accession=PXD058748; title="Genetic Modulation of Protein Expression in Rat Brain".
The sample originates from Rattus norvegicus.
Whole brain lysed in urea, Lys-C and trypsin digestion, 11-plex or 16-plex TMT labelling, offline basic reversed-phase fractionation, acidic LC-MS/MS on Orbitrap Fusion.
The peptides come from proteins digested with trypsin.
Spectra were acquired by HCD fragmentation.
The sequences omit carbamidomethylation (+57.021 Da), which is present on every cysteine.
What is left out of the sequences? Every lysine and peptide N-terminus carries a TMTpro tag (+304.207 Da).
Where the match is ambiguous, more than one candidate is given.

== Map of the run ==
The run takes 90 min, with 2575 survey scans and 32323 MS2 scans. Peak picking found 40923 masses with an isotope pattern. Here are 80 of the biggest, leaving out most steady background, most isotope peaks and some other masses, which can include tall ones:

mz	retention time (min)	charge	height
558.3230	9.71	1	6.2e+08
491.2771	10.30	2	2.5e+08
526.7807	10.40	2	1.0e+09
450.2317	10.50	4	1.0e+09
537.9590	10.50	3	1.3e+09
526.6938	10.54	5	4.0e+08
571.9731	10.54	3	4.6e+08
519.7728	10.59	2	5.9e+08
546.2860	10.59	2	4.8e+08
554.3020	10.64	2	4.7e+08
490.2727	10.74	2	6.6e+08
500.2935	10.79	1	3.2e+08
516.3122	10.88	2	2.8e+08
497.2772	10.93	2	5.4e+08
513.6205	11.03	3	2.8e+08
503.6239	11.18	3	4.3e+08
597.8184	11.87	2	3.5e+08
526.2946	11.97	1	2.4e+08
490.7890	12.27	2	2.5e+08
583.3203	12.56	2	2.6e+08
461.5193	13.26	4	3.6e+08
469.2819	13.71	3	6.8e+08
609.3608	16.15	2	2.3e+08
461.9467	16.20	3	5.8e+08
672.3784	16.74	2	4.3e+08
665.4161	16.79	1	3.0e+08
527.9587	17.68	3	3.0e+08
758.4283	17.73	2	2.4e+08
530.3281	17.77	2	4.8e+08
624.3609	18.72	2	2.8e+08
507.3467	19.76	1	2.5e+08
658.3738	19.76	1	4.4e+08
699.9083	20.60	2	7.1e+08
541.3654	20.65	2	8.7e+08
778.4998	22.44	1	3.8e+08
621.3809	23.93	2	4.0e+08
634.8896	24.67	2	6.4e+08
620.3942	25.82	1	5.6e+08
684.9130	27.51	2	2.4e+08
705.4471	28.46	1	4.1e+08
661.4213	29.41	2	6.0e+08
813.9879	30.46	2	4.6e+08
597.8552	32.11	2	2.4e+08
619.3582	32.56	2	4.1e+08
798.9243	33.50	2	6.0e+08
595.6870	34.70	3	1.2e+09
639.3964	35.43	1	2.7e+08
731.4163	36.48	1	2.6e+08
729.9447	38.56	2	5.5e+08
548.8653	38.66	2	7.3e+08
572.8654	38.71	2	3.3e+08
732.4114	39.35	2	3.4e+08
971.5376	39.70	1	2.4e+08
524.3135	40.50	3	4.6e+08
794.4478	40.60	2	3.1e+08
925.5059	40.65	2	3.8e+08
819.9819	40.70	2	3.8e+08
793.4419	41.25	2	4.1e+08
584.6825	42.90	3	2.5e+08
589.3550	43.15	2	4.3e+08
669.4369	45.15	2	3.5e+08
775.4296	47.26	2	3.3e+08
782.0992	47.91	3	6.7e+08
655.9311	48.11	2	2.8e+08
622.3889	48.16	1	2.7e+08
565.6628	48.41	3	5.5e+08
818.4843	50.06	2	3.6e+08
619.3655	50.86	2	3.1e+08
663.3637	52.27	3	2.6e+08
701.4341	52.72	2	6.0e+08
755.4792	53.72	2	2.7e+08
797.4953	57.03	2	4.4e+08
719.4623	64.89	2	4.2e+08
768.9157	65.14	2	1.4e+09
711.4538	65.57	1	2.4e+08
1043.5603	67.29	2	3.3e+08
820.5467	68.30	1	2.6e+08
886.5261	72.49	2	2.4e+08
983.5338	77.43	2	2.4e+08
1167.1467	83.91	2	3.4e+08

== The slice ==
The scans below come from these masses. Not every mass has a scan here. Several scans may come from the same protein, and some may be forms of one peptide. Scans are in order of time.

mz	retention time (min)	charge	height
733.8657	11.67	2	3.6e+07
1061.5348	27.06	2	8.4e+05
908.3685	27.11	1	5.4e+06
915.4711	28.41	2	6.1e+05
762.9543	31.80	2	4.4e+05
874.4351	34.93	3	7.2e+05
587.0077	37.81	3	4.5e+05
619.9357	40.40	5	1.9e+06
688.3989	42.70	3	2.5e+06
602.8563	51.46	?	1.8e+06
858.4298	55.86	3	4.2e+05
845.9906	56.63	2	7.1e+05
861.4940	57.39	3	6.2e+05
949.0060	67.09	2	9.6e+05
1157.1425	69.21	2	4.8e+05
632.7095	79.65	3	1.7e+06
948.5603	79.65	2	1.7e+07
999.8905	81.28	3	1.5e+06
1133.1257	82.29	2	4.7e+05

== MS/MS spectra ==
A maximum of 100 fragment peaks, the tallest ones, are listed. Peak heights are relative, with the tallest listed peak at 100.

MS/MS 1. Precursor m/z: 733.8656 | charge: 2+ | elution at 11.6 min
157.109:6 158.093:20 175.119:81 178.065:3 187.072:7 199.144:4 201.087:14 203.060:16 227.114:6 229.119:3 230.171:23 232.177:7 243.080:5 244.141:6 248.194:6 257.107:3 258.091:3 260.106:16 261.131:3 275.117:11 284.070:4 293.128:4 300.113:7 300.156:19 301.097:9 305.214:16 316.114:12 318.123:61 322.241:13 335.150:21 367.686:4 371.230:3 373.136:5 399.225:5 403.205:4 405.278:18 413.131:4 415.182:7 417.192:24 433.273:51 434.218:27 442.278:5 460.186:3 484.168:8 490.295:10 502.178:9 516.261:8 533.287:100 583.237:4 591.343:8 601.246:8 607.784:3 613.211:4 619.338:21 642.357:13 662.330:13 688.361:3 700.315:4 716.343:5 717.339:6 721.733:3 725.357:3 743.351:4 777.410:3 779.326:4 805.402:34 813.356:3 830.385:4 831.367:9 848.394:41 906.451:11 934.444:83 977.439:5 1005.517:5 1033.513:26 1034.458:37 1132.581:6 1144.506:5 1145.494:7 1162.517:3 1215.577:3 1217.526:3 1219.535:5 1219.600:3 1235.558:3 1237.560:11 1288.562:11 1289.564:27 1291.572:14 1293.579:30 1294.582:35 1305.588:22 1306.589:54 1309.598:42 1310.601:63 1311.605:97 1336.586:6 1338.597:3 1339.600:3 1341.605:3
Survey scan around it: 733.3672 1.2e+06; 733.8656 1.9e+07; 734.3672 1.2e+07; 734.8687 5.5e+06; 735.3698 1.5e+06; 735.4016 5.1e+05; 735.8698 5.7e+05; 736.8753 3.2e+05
Candidates:
  QGEDAEVVCR 0.99
Protein: Neural cell adhesion molecule 2 (Ncam2, Q6RKB3)
Matched peaks: 157.11 -> y1-H2O; 158.09 -> y1-NH3; 175.12 -> y1; 187.07 -> GE internal; 199.14 -> VV internal; 201.09 -> AE internal; 229.12 -> EV internal; 260.11 -> VC internal; 300.16 -> AEV internal; 305.21 -> whole tag; 316.11 -> EDA internal; 318.12 -> y2-NH3; 335.15 -> y2; 373.14 -> GEDA internal; 399.23 -> AEVV internal; 405.28 -> a1; 415.18 -> DAEV internal; 417.19 -> y3-NH3; 433.27 -> b1; 434.22 -> y3; 490.30 -> b2; 516.26 -> y4-NH3; 533.29 -> y4; 591.34 -> a3; 619.34 -> b3; 662.33 -> y5; 717.34 -> b4-NH3; 725.36 -> prec-NH3 2+; 777.41 -> a5; 805.40 -> b5; 830.39 -> y7-H2O; 831.37 -> y7-NH3; 848.39 -> y7; 906.45 -> a6; 934.44 -> b6; 977.44 -> y8; 1005.52 -> a7; 1033.51 -> b7; 1034.46 -> y9; 1132.58 -> b8

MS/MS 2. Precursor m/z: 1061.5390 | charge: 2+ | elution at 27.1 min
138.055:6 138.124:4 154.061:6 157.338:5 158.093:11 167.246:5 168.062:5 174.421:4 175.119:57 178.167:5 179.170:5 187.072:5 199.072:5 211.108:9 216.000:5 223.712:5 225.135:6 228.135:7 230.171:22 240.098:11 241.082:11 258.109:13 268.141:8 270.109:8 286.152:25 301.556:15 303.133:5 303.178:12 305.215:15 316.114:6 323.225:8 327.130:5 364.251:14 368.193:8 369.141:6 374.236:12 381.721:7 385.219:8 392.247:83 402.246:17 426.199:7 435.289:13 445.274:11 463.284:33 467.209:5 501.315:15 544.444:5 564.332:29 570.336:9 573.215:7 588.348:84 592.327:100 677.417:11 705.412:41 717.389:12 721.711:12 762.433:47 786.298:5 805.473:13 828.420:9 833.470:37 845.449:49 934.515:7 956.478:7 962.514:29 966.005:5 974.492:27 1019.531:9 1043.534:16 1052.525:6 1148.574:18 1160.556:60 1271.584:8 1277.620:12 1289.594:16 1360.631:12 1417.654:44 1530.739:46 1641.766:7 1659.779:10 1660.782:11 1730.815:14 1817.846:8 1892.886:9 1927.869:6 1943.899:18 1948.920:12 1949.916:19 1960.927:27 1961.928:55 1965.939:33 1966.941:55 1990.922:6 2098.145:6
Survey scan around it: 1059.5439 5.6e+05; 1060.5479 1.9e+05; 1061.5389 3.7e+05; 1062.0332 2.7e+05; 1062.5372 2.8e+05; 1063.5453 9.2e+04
Candidates:
  SAELGAEGEEQESVVQR 0.99
Protein: G protein-coupled receptor associated sorting protein 2 (Gprasp2, D4A542)
Matched peaks: 158.09 -> y1-NH3; 175.12 -> y1; 187.07 -> EG internal; 228.14 -> VQ internal; 240.10 -> EQ-H2O internal; 258.11 -> EQ internal; 286.15 -> y2-NH3; 303.18 -> y2; 305.22 -> whole tag; 316.11 -> EGE internal; 364.25 -> a1; 385.22 -> y3-NH3; 392.25 -> b1; 402.25 -> y3; 435.29 -> a2; 445.27 -> b2-H2O; 463.28 -> b2; 501.32 -> y4; 564.33 -> a3; 570.34 -> y5-H2O; 588.35 -> y5; 592.33 -> b3; 677.42 -> a4; 705.41 -> b4; 717.39 -> y6; 762.43 -> b5; 805.47 -> a6; 828.42 -> y7-NH3; 833.47 -> b6; 845.45 -> y7; 934.52 -> a7; 956.48 -> y8-H2O; 962.51 -> b7; 974.49 -> y8; 1019.53 -> b8; 1052.53 -> prec-H2O 2+; 1148.57 -> b9; 1160.56 -> y10; 1271.58 -> y11-H2O; 1277.62 -> b10; 1289.59 -> y11; 1360.63 -> y12; 1417.65 -> y13; 1530.74 -> y14; 1641.77 -> y15-H2O; 1659.78 -> y15; 1660.78 -> y15 M+1; 1730.82 -> y16

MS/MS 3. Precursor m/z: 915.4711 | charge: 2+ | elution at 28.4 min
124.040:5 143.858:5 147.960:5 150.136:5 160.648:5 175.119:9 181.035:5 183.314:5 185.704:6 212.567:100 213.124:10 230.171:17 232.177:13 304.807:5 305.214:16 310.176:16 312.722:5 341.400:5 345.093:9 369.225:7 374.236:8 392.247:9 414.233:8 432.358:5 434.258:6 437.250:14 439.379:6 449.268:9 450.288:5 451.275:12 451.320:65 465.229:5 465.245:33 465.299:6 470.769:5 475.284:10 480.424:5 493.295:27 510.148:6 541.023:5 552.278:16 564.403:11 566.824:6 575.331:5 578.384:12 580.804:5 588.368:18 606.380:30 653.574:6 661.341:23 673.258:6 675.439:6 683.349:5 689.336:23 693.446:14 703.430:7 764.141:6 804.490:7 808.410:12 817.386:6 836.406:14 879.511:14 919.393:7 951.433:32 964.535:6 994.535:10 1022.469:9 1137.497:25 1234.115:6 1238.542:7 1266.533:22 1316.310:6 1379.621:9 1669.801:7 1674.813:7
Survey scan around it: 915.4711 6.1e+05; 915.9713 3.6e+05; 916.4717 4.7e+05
Candidates:
  CSHFDADEIK 0.99
Protein: Calcineurin subunit B type 1 (Ppp3r1, P63100)
Matched peaks: 305.21 -> whole tag; 437.25 -> a1; 451.32 -> y1; 465.25 -> b1; 552.28 -> b2; 564.40 -> y2; 661.34 -> a3; 675.44 -> y3-H2O; 683.35 -> y9 2+; 689.34 -> b3; 693.45 -> y3; 808.41 -> a4; 836.41 -> b4; 879.51 -> y5; 951.43 -> b5; 994.54 -> y6; 1022.47 -> b6; 1137.50 -> b7; 1238.54 -> a8; 1266.53 -> b8; 1379.62 -> b9

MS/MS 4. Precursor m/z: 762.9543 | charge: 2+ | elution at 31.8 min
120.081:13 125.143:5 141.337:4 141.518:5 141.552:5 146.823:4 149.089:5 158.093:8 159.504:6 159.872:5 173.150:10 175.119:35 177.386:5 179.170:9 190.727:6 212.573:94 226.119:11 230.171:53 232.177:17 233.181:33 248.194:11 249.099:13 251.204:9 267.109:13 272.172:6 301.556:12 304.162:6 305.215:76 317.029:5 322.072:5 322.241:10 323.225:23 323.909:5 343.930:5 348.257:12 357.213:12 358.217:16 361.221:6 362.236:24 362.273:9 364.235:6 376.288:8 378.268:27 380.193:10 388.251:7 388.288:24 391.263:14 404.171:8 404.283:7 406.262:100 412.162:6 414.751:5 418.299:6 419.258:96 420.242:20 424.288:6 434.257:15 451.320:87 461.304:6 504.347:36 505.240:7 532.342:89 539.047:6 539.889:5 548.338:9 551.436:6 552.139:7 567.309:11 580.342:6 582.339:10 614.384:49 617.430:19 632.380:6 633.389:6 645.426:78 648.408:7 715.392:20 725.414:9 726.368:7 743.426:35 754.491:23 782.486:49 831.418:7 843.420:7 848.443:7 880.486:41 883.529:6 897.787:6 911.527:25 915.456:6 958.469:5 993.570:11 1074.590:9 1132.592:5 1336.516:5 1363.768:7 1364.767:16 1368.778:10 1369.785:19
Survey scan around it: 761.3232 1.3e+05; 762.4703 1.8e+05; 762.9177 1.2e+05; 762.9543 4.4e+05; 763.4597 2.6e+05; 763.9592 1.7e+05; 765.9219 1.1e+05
Candidates:
  NLLHEYK 0.99
Protein: Calmin (Clmn, A0A8I5ZQ75)
Matched peaks: 305.22 -> whole tag; 364.24 -> LLH internal; 380.19 -> LHE internal; 391.26 -> a1; 419.26 -> b1; 451.32 -> y1; 504.35 -> a2; 532.34 -> b2; 614.38 -> y2; 617.43 -> a3; 645.43 -> b3; 725.41 -> y3-H2O; 743.43 -> y3; 754.49 -> a4; 782.49 -> b4; 880.49 -> y4; 883.53 -> a5; 911.53 -> b5; 993.57 -> y5; 1074.59 -> b6

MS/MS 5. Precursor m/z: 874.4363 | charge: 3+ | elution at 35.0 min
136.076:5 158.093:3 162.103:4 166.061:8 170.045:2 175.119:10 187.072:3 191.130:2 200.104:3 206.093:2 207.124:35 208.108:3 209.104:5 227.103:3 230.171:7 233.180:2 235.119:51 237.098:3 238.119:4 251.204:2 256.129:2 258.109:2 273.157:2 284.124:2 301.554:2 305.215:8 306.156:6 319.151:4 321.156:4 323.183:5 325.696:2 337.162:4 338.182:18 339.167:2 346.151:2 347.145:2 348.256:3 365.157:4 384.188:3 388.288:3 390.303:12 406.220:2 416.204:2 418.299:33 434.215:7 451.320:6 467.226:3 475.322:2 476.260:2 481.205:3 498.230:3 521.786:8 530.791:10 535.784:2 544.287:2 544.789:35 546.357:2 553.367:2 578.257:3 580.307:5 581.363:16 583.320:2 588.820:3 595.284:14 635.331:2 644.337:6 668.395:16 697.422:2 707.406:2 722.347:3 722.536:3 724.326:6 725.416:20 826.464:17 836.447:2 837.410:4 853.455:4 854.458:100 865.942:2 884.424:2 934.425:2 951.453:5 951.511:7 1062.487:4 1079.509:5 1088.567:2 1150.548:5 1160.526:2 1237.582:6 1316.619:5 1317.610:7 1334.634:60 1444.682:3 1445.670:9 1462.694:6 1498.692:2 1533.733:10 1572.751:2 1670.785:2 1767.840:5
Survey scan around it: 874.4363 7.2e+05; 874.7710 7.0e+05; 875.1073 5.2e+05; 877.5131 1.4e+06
Candidates:
  LYSGEPHAQPSAQNIEQEYR 0.99
Protein: NAC alpha domain containing (Nacad, A0ABK0L8A8)
Matched peaks: 136.08 -> Imm-Y; 158.09 -> y1-NH3; 175.12 -> y1; 187.07 -> GE internal; 200.10 -> AQ internal; 207.12 -> PH-CO internal; 209.10 -> HA internal; 227.10 -> EP internal; 235.12 -> PH internal; 238.12 -> PSA-H2O internal; 256.13 -> PSA internal; 258.11 -> EQ internal; 284.12 -> GEP internal; 305.22 -> whole tag; 306.16 -> PHA internal; 321.16 -> y2-NH3; 337.16 -> HAQ internal; 338.18 -> y2; 384.19 -> AQPS internal; 390.30 -> a1; 418.30 -> b1; 434.22 -> PHAQ internal; 467.23 -> y3; 498.23 -> PSAQN internal; 535.78 -> b7-H2O 2+; 544.79 -> b7 2+; 553.37 -> a2; 578.26 -> y4-NH3; 580.31 -> b8 2+; 581.36 -> b2; 595.28 -> y4; 635.33 -> b9-H2O 2+; 644.34 -> b9 2+; 668.40 -> b3; 697.42 -> a4; 707.41 -> b4-H2O; 724.33 -> y5; 725.42 -> b4; 826.46 -> a5; 836.45 -> b5-H2O; 837.41 -> y6; 854.46 -> b5; 884.42 -> y15 2+; 934.43 -> y7-NH3; 951.45 -> y7; 951.51 -> b6; 1062.49 -> y8-NH3; 1079.51 -> y8; 1088.57 -> b7; 1150.55 -> y9; 1237.58 -> y10; 1316.62 -> y11-H2O; 1317.61 -> y11-NH3; 1334.63 -> y11; 1444.68 -> y12-H2O; 1445.67 -> y12-NH3; 1462.69 -> y12; 1533.73 -> y13; 1670.79 -> y14; 1767.84 -> y15

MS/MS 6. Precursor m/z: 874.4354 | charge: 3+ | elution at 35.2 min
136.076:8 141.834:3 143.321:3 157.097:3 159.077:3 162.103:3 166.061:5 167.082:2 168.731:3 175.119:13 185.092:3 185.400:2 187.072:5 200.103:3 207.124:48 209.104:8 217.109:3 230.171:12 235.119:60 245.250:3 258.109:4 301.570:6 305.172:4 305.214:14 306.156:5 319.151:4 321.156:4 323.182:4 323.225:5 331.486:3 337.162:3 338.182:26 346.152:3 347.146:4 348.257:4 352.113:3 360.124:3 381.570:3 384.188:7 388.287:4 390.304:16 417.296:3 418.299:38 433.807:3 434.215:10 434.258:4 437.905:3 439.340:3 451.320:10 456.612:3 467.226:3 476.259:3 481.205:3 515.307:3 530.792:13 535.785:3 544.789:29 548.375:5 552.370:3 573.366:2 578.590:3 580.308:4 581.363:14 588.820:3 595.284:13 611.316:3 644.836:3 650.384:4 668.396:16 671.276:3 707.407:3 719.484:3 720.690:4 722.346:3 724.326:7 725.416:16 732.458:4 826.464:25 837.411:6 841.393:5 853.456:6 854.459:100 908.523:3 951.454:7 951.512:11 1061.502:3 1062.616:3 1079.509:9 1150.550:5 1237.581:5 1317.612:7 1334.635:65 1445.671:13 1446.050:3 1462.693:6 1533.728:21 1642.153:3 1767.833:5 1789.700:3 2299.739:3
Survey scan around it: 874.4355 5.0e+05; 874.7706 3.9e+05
The same precursor as scan 5 and at about the same time. Shared peaks include that scan's y7, y8, y9, y10, y11, y12, y13 and y15.
Candidates:
  LYSGEPHAQPSAQNIEQEYR 0.99
Protein: NAC alpha domain containing (Nacad, A0ABK0L8A8)
Matched peaks: 136.08 -> Imm-Y; 157.10 -> PS-CO internal; 159.08 -> SA internal; 167.08 -> PS-H2O internal; 175.12 -> y1; 185.09 -> PS internal; 187.07 -> GE internal; 200.10 -> AQ internal; 207.12 -> PH-CO internal; 209.10 -> HA internal; 235.12 -> PH internal; 258.11 -> EQ internal; 305.21 -> whole tag; 306.16 -> PHA internal; 321.16 -> y2-NH3; 337.16 -> HAQ internal; 338.18 -> y2; 384.19 -> AQPS internal; 390.30 -> a1; 418.30 -> b1; 434.22 -> PHAQ internal; 467.23 -> y3; 535.79 -> b7-H2O 2+; 544.79 -> b7 2+; 580.31 -> b8 2+; 581.36 -> b2; 595.28 -> y4; 611.32 -> PSAQNI internal; 650.38 -> b3-H2O; 668.40 -> b3; 707.41 -> b4-H2O; 724.33 -> y5; 725.42 -> b4; 826.46 -> a5; 837.41 -> y6; 854.46 -> b5; 951.45 -> y7; 951.51 -> b6; 1061.50 -> y8-H2O; 1079.51 -> y8; 1150.55 -> y9; 1237.58 -> y10; 1317.61 -> y11-NH3; 1334.64 -> y11; 1445.67 -> y12-NH3; 1462.69 -> y12; 1533.73 -> y13; 1767.83 -> y15

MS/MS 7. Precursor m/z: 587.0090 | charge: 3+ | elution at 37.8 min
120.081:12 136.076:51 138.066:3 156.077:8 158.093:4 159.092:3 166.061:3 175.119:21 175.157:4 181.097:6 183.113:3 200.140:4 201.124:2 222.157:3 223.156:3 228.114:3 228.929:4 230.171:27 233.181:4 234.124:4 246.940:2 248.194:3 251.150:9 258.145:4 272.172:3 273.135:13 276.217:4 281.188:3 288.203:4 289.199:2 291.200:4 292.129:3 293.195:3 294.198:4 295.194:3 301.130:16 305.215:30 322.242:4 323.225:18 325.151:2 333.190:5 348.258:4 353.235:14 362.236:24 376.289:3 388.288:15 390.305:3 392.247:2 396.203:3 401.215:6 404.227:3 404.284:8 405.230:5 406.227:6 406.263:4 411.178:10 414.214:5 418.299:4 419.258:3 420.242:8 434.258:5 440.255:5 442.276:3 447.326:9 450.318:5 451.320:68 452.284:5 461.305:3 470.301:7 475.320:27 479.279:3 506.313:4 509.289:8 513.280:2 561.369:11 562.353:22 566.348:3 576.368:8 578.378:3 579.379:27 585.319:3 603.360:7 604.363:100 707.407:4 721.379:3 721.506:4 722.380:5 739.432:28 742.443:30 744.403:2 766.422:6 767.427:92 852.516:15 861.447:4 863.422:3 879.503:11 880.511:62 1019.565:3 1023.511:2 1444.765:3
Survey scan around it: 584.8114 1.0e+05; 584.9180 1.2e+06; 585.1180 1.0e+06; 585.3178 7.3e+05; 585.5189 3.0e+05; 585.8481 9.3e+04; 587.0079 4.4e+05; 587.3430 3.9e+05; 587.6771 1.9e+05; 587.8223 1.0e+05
Candidates:
  GIEYLHYQK 0.99
Protein: Calcium/calmodulin-dependent protein kinase kinase 2 (Camkk2, O88831)
Matched peaks: 136.08 -> Imm-Y; 223.16 -> LH-CO internal; 251.15 -> LH internal; 273.14 -> HY-CO internal; 292.13 -> YQ internal; 301.13 -> HY internal; 305.22 -> whole tag; 362.24 -> b1; 414.21 -> YLH internal; 440.26 -> y4 2+; 447.33 -> a2; 451.32 -> y1; 475.32 -> b2; 509.29 -> b6 2+; 561.37 -> y2-H2O; 562.35 -> y2-NH3; 576.37 -> a3; 579.38 -> y2; 604.36 -> b3; 739.43 -> a4; 742.44 -> y3; 767.43 -> b4; 852.52 -> a5; 879.50 -> y4; 880.51 -> b5

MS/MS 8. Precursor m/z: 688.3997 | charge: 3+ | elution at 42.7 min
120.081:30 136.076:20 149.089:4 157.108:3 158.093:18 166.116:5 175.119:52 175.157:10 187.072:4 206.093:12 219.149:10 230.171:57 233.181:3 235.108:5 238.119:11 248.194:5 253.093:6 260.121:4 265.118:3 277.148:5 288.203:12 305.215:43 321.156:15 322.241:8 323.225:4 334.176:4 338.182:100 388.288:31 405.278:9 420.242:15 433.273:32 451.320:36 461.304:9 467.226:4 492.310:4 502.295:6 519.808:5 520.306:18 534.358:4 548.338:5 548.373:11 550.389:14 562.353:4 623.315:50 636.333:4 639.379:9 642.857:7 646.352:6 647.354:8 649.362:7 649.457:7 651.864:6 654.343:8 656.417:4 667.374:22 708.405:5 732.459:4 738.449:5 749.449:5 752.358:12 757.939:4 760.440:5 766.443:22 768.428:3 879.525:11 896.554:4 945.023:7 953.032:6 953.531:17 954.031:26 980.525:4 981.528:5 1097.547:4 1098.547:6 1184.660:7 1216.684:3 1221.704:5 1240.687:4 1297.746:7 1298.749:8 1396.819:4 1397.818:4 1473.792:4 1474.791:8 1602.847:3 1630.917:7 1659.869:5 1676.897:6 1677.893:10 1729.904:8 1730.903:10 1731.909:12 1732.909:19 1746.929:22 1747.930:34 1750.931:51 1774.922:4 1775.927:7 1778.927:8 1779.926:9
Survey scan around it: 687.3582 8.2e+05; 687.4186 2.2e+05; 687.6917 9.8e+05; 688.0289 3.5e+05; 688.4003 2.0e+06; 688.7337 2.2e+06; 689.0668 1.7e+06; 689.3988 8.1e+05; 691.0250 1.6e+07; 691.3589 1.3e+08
Candidates:
  QSFVLKEGVEYR 0.99
Protein: Rho GDP-dissociation inhibitor 1 (Arhgdia, Q5XI73)
Matched peaks: 120.08 -> Imm-F; 136.08 -> Imm-Y; 157.11 -> y1-H2O; 158.09 -> y1-NH3; 175.12 -> y1; 305.22 -> whole tag; 321.16 -> y2-NH3; 334.18 -> SFV internal; 338.18 -> y2; 405.28 -> a1; 433.27 -> b1; 467.23 -> y3; 492.31 -> a2; 502.30 -> b2-H2O; 520.31 -> b2; 623.32 -> y5; 639.38 -> a3; 649.36 -> b3-H2O; 656.42 -> b6 2+; 667.37 -> b3; 732.46 -> LKEG internal; 738.45 -> a4; 749.45 -> b8 2+; 752.36 -> y6; 766.44 -> b4; 879.53 -> b5; 1184.66 -> y7; 1297.75 -> y8; 1298.75 -> y8 M+1; 1396.82 -> y9; 1397.82 -> y9 M+1; 1630.92 -> y11

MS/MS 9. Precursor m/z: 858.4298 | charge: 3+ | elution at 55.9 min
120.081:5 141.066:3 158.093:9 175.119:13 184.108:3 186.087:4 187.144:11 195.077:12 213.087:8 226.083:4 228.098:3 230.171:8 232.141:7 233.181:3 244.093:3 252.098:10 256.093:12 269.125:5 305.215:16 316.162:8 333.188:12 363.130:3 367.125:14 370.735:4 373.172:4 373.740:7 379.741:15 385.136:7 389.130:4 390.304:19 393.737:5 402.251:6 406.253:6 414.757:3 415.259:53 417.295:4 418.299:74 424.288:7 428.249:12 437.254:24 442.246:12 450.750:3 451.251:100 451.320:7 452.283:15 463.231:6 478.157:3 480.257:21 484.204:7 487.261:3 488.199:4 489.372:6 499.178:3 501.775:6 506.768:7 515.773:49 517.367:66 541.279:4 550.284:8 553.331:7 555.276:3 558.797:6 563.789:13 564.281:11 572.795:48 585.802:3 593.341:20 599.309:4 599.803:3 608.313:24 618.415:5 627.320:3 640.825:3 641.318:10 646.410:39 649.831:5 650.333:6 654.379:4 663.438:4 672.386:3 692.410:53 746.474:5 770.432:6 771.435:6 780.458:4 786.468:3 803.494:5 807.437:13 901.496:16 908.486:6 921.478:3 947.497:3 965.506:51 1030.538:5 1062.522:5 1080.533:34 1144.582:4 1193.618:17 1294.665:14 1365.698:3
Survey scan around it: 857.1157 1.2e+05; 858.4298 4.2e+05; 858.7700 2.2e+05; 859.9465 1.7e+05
Candidates:
  IVEM(+15.99)GDENATLDGTDVLFTGR 0.99
Protein: Putative hydrolase DDAH2 (Ddah2, Q6MG60)
Matched peaks: 120.08 -> Imm-F; 158.09 -> y1-NH3; 175.12 -> y1; 186.09 -> NA internal; 226.08 -> EN-H2O internal; 232.14 -> y2; 244.09 -> EN internal; 305.22 -> whole tag; 316.16 -> y3-NH3; 333.19 -> y3; 373.17 -> GTDV internal; 389.13 -> DGTD internal; 390.30 -> a1; 418.30 -> b1; 463.23 -> y4-NH3; 480.26 -> y4; 489.37 -> a2; 517.37 -> b2; 593.34 -> y5; 618.42 -> a3; 646.41 -> b3; 692.41 -> y6; 786.47 -> b5-CH4SO; 807.44 -> y7; 901.50 -> b6-CH4SO; 908.49 -> y8; 1030.54 -> b7-CH4SO; 1062.52 -> y10-H2O; 1080.53 -> y10; 1144.58 -> b8-CH4SO; 1193.62 -> y11; 1294.67 -> y12; 1365.70 -> y13

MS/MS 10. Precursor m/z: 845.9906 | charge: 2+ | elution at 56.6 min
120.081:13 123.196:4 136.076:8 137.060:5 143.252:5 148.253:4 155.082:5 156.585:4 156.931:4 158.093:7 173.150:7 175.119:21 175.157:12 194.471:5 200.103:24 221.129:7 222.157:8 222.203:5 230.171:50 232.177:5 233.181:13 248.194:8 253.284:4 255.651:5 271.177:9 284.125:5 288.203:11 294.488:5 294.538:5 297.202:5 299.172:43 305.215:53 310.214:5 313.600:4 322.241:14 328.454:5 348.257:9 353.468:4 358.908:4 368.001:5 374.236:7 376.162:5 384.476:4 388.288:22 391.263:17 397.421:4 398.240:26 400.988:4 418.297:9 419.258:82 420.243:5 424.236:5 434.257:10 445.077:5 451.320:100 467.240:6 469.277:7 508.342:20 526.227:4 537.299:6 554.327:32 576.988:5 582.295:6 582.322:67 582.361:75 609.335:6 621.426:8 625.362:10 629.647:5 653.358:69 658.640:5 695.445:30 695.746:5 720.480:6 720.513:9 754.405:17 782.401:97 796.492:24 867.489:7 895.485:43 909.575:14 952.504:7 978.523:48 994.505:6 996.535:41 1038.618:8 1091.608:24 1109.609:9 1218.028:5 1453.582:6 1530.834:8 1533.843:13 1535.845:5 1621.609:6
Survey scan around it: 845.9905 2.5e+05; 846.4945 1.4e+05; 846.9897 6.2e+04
Candidates:
  NYAELTIMK 0.99
Protein: Cytoplasmic linker associated protein 1 (Clasp1, F1LNQ9)
Matched peaks: 136.08 -> Imm-Y; 305.22 -> whole tag; 391.26 -> a1; 419.26 -> b1; 451.32 -> y1; 554.33 -> a2; 582.32 -> b2; 582.36 -> y2; 625.36 -> a3; 653.36 -> b3; 695.45 -> y3; 754.41 -> a4; 782.40 -> b4; 796.49 -> y4; 867.49 -> a5; 895.49 -> b5; 909.58 -> y5; 978.52 -> b6-H2O; 996.54 -> b6; 1038.62 -> y6; 1091.61 -> b7-H2O; 1109.61 -> b7

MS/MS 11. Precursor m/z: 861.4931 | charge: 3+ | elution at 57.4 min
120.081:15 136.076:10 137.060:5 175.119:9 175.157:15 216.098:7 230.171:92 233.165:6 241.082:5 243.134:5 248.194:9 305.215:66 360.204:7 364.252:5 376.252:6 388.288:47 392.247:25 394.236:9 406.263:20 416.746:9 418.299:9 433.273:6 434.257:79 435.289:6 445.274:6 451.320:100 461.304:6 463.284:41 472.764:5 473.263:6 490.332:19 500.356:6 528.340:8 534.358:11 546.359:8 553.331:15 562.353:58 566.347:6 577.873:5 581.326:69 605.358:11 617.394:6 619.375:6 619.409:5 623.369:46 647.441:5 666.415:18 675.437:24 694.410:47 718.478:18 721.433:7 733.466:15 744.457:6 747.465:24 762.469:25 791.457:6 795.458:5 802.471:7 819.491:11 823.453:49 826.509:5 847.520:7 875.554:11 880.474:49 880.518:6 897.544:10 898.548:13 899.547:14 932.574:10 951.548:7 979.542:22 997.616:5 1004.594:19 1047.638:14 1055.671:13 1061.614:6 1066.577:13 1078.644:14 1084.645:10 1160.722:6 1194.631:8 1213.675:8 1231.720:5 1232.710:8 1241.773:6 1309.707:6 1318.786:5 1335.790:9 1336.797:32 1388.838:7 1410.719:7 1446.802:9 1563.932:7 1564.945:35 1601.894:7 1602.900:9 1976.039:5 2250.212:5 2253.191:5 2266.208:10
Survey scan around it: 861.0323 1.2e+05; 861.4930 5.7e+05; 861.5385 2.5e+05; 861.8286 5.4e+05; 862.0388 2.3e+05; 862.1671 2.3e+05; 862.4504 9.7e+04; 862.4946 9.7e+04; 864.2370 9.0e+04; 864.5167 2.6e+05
Candidates:
  EFIEGVSQFSVKGDK 0.99
Protein: Calcineurin subunit B type 1 (Ppp3r1, P63100)
Matched peaks: 120.08 -> Imm-F; 305.22 -> whole tag; 406.26 -> a1; 434.26 -> b1; 451.32 -> y1; 528.34 -> y4 2+; 553.33 -> a2; 566.35 -> y2; 577.87 -> y5 2+; 581.33 -> b2; 605.36 -> y3-H2O; 619.41 -> SVK internal; 623.37 -> y3; 666.42 -> a3; 694.41 -> b3; 795.46 -> a4; 802.47 -> y9 2+; 823.45 -> b4; 880.47 -> b5; 880.52 -> y11 2+; 951.55 -> a6; 979.54 -> b6; 1055.67 -> y4; 1066.58 -> b7; 1194.63 -> b8; 1241.77 -> y6; 1388.84 -> y7; 1410.72 -> b10-H2O

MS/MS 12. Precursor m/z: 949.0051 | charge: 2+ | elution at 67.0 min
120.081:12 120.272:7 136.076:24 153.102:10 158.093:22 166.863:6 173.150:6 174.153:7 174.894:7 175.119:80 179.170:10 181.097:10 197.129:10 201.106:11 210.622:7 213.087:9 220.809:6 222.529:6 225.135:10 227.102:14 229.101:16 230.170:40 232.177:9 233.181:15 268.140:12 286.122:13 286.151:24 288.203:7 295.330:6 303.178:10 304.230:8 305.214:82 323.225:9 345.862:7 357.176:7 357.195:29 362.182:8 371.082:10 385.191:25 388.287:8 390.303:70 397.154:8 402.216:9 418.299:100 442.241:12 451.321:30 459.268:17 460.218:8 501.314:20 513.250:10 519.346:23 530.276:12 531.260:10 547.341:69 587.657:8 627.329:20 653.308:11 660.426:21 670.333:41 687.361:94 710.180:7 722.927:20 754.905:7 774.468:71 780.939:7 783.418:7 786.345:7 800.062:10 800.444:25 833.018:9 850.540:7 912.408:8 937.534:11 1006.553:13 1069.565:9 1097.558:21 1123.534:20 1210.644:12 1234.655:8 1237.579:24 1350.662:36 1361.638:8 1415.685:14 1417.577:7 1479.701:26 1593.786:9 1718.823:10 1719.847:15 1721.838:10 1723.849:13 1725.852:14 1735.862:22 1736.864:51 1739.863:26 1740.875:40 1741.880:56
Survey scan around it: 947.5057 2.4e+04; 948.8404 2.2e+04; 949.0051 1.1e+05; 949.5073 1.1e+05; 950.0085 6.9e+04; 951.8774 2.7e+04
Candidates:
  LELNYCIPMGVQR 0.99
Protein: Sorting and assembly machinery component 50 homolog (Samm50, Q6AXV4)
Matched peaks: 136.08 -> Imm-Y; 158.09 -> y1-NH3; 175.12 -> y1; 201.11 -> PM-CO internal; 229.10 -> PM internal; 286.12 -> PMG internal; 286.15 -> y2-NH3; 303.18 -> y2; 305.21 -> whole tag; 357.18 -> ELN internal; 385.19 -> PMGV internal; 390.30 -> a1; 418.30 -> b1; 442.24 -> y4-NH3; 459.27 -> y4; 513.25 -> PMGVQ internal; 519.35 -> a2; 547.34 -> b2; 660.43 -> b3; 670.33 -> y6-NH3; 687.36 -> y6; 774.47 -> b4; 783.42 -> y7-NH3; 800.44 -> y7; 937.53 -> b5; 1069.57 -> a6; 1097.56 -> b6; 1123.53 -> y9; 1210.64 -> b7; 1237.58 -> y10; 1350.66 -> y11; 1479.70 -> y12

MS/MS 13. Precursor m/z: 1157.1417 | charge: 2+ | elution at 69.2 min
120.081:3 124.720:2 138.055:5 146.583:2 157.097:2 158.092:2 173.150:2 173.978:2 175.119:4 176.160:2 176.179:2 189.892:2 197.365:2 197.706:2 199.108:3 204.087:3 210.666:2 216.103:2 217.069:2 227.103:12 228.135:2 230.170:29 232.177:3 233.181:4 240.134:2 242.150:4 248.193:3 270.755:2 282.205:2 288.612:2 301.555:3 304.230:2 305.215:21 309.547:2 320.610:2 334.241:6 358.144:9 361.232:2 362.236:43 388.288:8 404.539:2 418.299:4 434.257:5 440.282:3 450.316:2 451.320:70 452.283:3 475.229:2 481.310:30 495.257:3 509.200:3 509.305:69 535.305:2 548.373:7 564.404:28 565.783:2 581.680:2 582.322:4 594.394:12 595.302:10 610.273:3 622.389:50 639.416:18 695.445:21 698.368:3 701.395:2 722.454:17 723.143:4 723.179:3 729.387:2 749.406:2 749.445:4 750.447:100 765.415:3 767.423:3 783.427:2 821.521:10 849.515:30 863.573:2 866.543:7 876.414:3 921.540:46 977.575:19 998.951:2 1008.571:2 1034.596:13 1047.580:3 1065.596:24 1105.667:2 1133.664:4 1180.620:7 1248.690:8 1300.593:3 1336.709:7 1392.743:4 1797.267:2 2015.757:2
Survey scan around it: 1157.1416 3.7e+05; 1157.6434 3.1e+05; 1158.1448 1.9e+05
Candidates:
  GFLQVQGVDGSPEMLK 0.99
Protein: RCG21708, isoform CRA_a (Mettl27, A6J0G7)
Matched peaks: 120.08 -> Imm-F; 157.10 -> GV internal; 199.11 -> PE-CO internal; 227.10 -> PE internal; 228.14 -> QV internal; 242.15 -> LQ internal; 305.22 -> whole tag; 334.24 -> a1; 358.14 -> PEM internal; 362.24 -> b1; 451.32 -> y1; 481.31 -> a2; 509.31 -> b2; 564.40 -> y2; 594.39 -> a3; 622.39 -> b3; 695.45 -> y3; 722.45 -> a4; 750.45 -> b4; 821.52 -> a5; 849.52 -> b5; 921.54 -> y5; 977.58 -> b6; 1008.57 -> y6; 1034.60 -> b7; 1047.58 -> y7-H2O; 1065.60 -> y7; 1105.67 -> a8; 1133.66 -> b8; 1180.62 -> y8; 1248.69 -> b9; 1336.71 -> y10; 1392.74 -> b11

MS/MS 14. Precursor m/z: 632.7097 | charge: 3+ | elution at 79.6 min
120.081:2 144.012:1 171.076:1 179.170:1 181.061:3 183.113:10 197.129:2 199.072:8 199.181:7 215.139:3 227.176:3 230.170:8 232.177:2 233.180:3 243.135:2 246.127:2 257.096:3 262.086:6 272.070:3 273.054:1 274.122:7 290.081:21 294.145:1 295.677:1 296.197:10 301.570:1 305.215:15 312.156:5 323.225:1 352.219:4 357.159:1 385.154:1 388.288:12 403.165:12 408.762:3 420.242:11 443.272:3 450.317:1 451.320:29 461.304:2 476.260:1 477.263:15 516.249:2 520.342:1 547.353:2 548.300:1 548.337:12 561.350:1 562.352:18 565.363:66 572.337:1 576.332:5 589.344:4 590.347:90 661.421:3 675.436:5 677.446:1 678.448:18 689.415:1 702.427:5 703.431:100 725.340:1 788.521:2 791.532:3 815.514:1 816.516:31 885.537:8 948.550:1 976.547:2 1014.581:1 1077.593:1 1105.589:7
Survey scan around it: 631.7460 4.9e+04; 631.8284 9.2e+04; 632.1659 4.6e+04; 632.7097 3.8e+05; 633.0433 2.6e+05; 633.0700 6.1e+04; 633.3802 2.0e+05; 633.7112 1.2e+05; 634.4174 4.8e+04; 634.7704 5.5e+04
Candidates:
  DGIILCELINK 0.99
Protein: Calponin-3 (Cnn3, P37397)
Matched peaks: 199.18 -> II-CO internal; 215.14 -> EL-CO internal; 227.18 -> II internal; 243.14 -> EL internal; 246.13 -> LC-CO internal; 262.09 -> CE-CO internal; 272.07 -> CE-H2O internal; 274.12 -> LC internal; 290.08 -> CE internal; 305.22 -> whole tag; 385.15 -> LCE-H2O internal; 403.17 -> LCE internal; 420.24 -> b1; 451.32 -> y1; 477.26 -> b2; 516.25 -> ILCE internal; 547.35 -> y2-H2O; 548.34 -> y2-NH3; 562.35 -> a3; 565.36 -> y2; 572.34 -> b3-H2O; 590.35 -> b3; 661.42 -> y3-NH3; 675.44 -> a4; 678.45 -> y3; 703.43 -> b4; 788.52 -> a5; 791.53 -> y4; 816.52 -> b5; 948.55 -> a6; 976.55 -> b6; 1077.59 -> a7; 1105.59 -> b7

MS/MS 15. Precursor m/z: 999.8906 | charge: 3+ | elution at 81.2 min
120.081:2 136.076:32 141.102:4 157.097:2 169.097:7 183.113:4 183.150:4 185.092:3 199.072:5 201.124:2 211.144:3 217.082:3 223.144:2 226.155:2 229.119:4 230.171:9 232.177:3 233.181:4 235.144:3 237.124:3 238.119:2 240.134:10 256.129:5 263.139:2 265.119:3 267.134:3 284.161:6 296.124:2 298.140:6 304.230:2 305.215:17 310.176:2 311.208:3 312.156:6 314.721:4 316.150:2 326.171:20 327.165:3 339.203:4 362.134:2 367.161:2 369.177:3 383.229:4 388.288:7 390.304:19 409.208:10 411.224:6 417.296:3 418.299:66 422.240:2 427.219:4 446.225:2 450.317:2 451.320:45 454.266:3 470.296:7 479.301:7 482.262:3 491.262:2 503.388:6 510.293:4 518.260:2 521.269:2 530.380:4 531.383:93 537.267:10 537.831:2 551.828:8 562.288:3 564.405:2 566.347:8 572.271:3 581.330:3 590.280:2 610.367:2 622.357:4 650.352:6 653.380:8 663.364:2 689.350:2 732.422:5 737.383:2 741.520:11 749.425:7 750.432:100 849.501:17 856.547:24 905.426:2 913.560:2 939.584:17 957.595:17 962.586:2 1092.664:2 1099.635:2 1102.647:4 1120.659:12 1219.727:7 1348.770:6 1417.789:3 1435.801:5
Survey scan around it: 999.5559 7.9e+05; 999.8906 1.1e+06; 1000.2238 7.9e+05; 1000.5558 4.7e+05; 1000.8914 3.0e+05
Candidates:
  LLPLDTYVESPAAVM(+15.99)DLVPSDK 0.90
Protein: Fucose mutarotase (RGD1311186_predicted, A6HXF9)
Matched peaks: 136.08 -> Imm-Y; 141.10 -> PA-CO internal; 157.10 -> SP-CO internal; 169.10 -> PA internal; 183.15 -> LP-CO internal; 185.09 -> SP internal; 199.07 -> DT-H2O internal; 201.12 -> LD-CO internal; 211.14 -> LP internal; 217.08 -> DT internal; 229.12 -> LD internal; 235.14 -> YV-CO internal; 237.12 -> TY-CO internal; 238.12 -> SPA-H2O internal; 240.13 -> PAA internal; 256.13 -> SPA internal; 263.14 -> YV internal; 265.12 -> TY internal; 284.16 -> VPS internal; 298.14 -> VES-H2O internal; 305.22 -> whole tag; 316.15 -> VES internal; 326.17 -> PLD internal; 327.17 -> SPAA internal; 339.20 -> PAAV internal; 390.30 -> a1; 418.30 -> b1; 427.22 -> PLDT internal; 451.32 -> y1; 503.39 -> a2; 531.38 -> b2; 566.35 -> y2; 590.28 -> PLDTY internal; 653.38 -> y3; 689.35 -> PLDTYV internal; 732.42 -> y4-H2O; 741.52 -> b4; 750.43 -> y4; 849.50 -> y5; 856.55 -> b5; 939.58 -> b6-H2O; 957.60 -> b6; 962.59 -> y6; 1092.66 -> a7; 1102.65 -> b7-H2O; 1120.66 -> b7; 1219.73 -> b8; 1348.77 -> b9; 1417.79 -> b10-H2O; 1435.80 -> b10

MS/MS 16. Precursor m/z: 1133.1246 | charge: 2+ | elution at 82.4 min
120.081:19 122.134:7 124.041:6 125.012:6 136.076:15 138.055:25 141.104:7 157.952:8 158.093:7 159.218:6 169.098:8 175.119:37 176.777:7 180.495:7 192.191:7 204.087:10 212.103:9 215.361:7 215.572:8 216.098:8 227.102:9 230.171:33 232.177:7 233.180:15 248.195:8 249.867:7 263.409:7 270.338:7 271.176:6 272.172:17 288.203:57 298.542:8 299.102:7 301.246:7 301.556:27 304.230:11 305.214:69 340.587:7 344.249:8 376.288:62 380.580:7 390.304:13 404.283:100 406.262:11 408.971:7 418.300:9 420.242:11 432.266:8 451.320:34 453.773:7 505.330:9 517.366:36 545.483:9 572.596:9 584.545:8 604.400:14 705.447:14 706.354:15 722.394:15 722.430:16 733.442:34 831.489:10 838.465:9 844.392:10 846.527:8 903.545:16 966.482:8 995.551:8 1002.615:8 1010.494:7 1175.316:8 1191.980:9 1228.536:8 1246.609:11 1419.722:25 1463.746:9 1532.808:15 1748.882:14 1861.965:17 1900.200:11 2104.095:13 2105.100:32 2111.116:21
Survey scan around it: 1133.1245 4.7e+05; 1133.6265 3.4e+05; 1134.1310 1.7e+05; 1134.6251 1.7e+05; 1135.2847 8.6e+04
Candidates:
  VLSELGVNTQTLSAMEIR 0.99
Protein: Isoleucine--tRNA ligase, mitochondrial (Iars2, A0A0G2K261)
Matched peaks: 158.09 -> y1-NH3; 175.12 -> y1; 271.18 -> y2-NH3; 288.20 -> y2; 305.21 -> whole tag; 376.29 -> a1; 404.28 -> b1; 517.37 -> b2; 604.40 -> b3; 705.45 -> a4; 706.35 -> y6; 733.44 -> b4; 846.53 -> b5; 903.55 -> b6; 1002.62 -> b7; 1246.61 -> y11-NH3; 1419.72 -> y13; 1532.81 -> y14; 1748.88 -> y16; 1861.97 -> y17

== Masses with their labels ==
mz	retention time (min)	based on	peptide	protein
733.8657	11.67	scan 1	QGEDAEVVCR	Ncam2
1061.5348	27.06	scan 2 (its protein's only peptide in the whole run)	SAELGAEGEEQESVVQR	Gprasp2 (rests on one peptide)
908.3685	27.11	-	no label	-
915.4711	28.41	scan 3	CSHFDADEIK	Ppp3r1
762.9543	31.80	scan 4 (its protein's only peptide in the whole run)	NLLHEYK	Clmn (rests on one peptide)
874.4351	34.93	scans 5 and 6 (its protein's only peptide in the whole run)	LYSGEPHAQPSAQNIEQEYR	Nacad (rests on one peptide)
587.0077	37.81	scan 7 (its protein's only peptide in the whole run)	GIEYLHYQK	Camkk2 (rests on one peptide)
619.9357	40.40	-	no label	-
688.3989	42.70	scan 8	QSFVLKEGVEYR	Arhgdia
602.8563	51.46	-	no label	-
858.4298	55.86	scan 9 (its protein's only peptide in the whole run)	IVEM(+15.99)GDENATLDGTDVLFTGR	Ddah2 (rests on one peptide)
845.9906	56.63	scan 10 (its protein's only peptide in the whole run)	NYAELTIMK	Clasp1 (rests on one peptide)
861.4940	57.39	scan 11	EFIEGVSQFSVKGDK	Ppp3r1
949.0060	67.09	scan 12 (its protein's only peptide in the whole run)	LELNYCIPMGVQR	Samm50 (rests on one peptide)
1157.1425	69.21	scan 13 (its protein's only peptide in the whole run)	GFLQVQGVDGSPEMLK	Mettl27 (rests on one peptide)
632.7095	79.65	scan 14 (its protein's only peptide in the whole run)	DGIILCELINK	Cnn3 (rests on one peptide)
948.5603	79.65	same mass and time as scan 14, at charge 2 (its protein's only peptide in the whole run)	DGIILCELINK	Cnn3 (rests on one peptide)
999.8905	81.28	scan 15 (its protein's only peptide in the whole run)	LLPLDTYVESPAAVM(+15.99)DLVPSDK	Fucose mutarotase (A6HXF9) (rests on one peptide)
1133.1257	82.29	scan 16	VLSELGVNTQTLSAMEIR	Iars2

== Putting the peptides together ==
- Scans 3 and 11: 2 peptides of Calcineurin subunit B type 1 (Ppp3r1, P63100). These scans cover residues 12-21 and 74-88 of its 170 residues.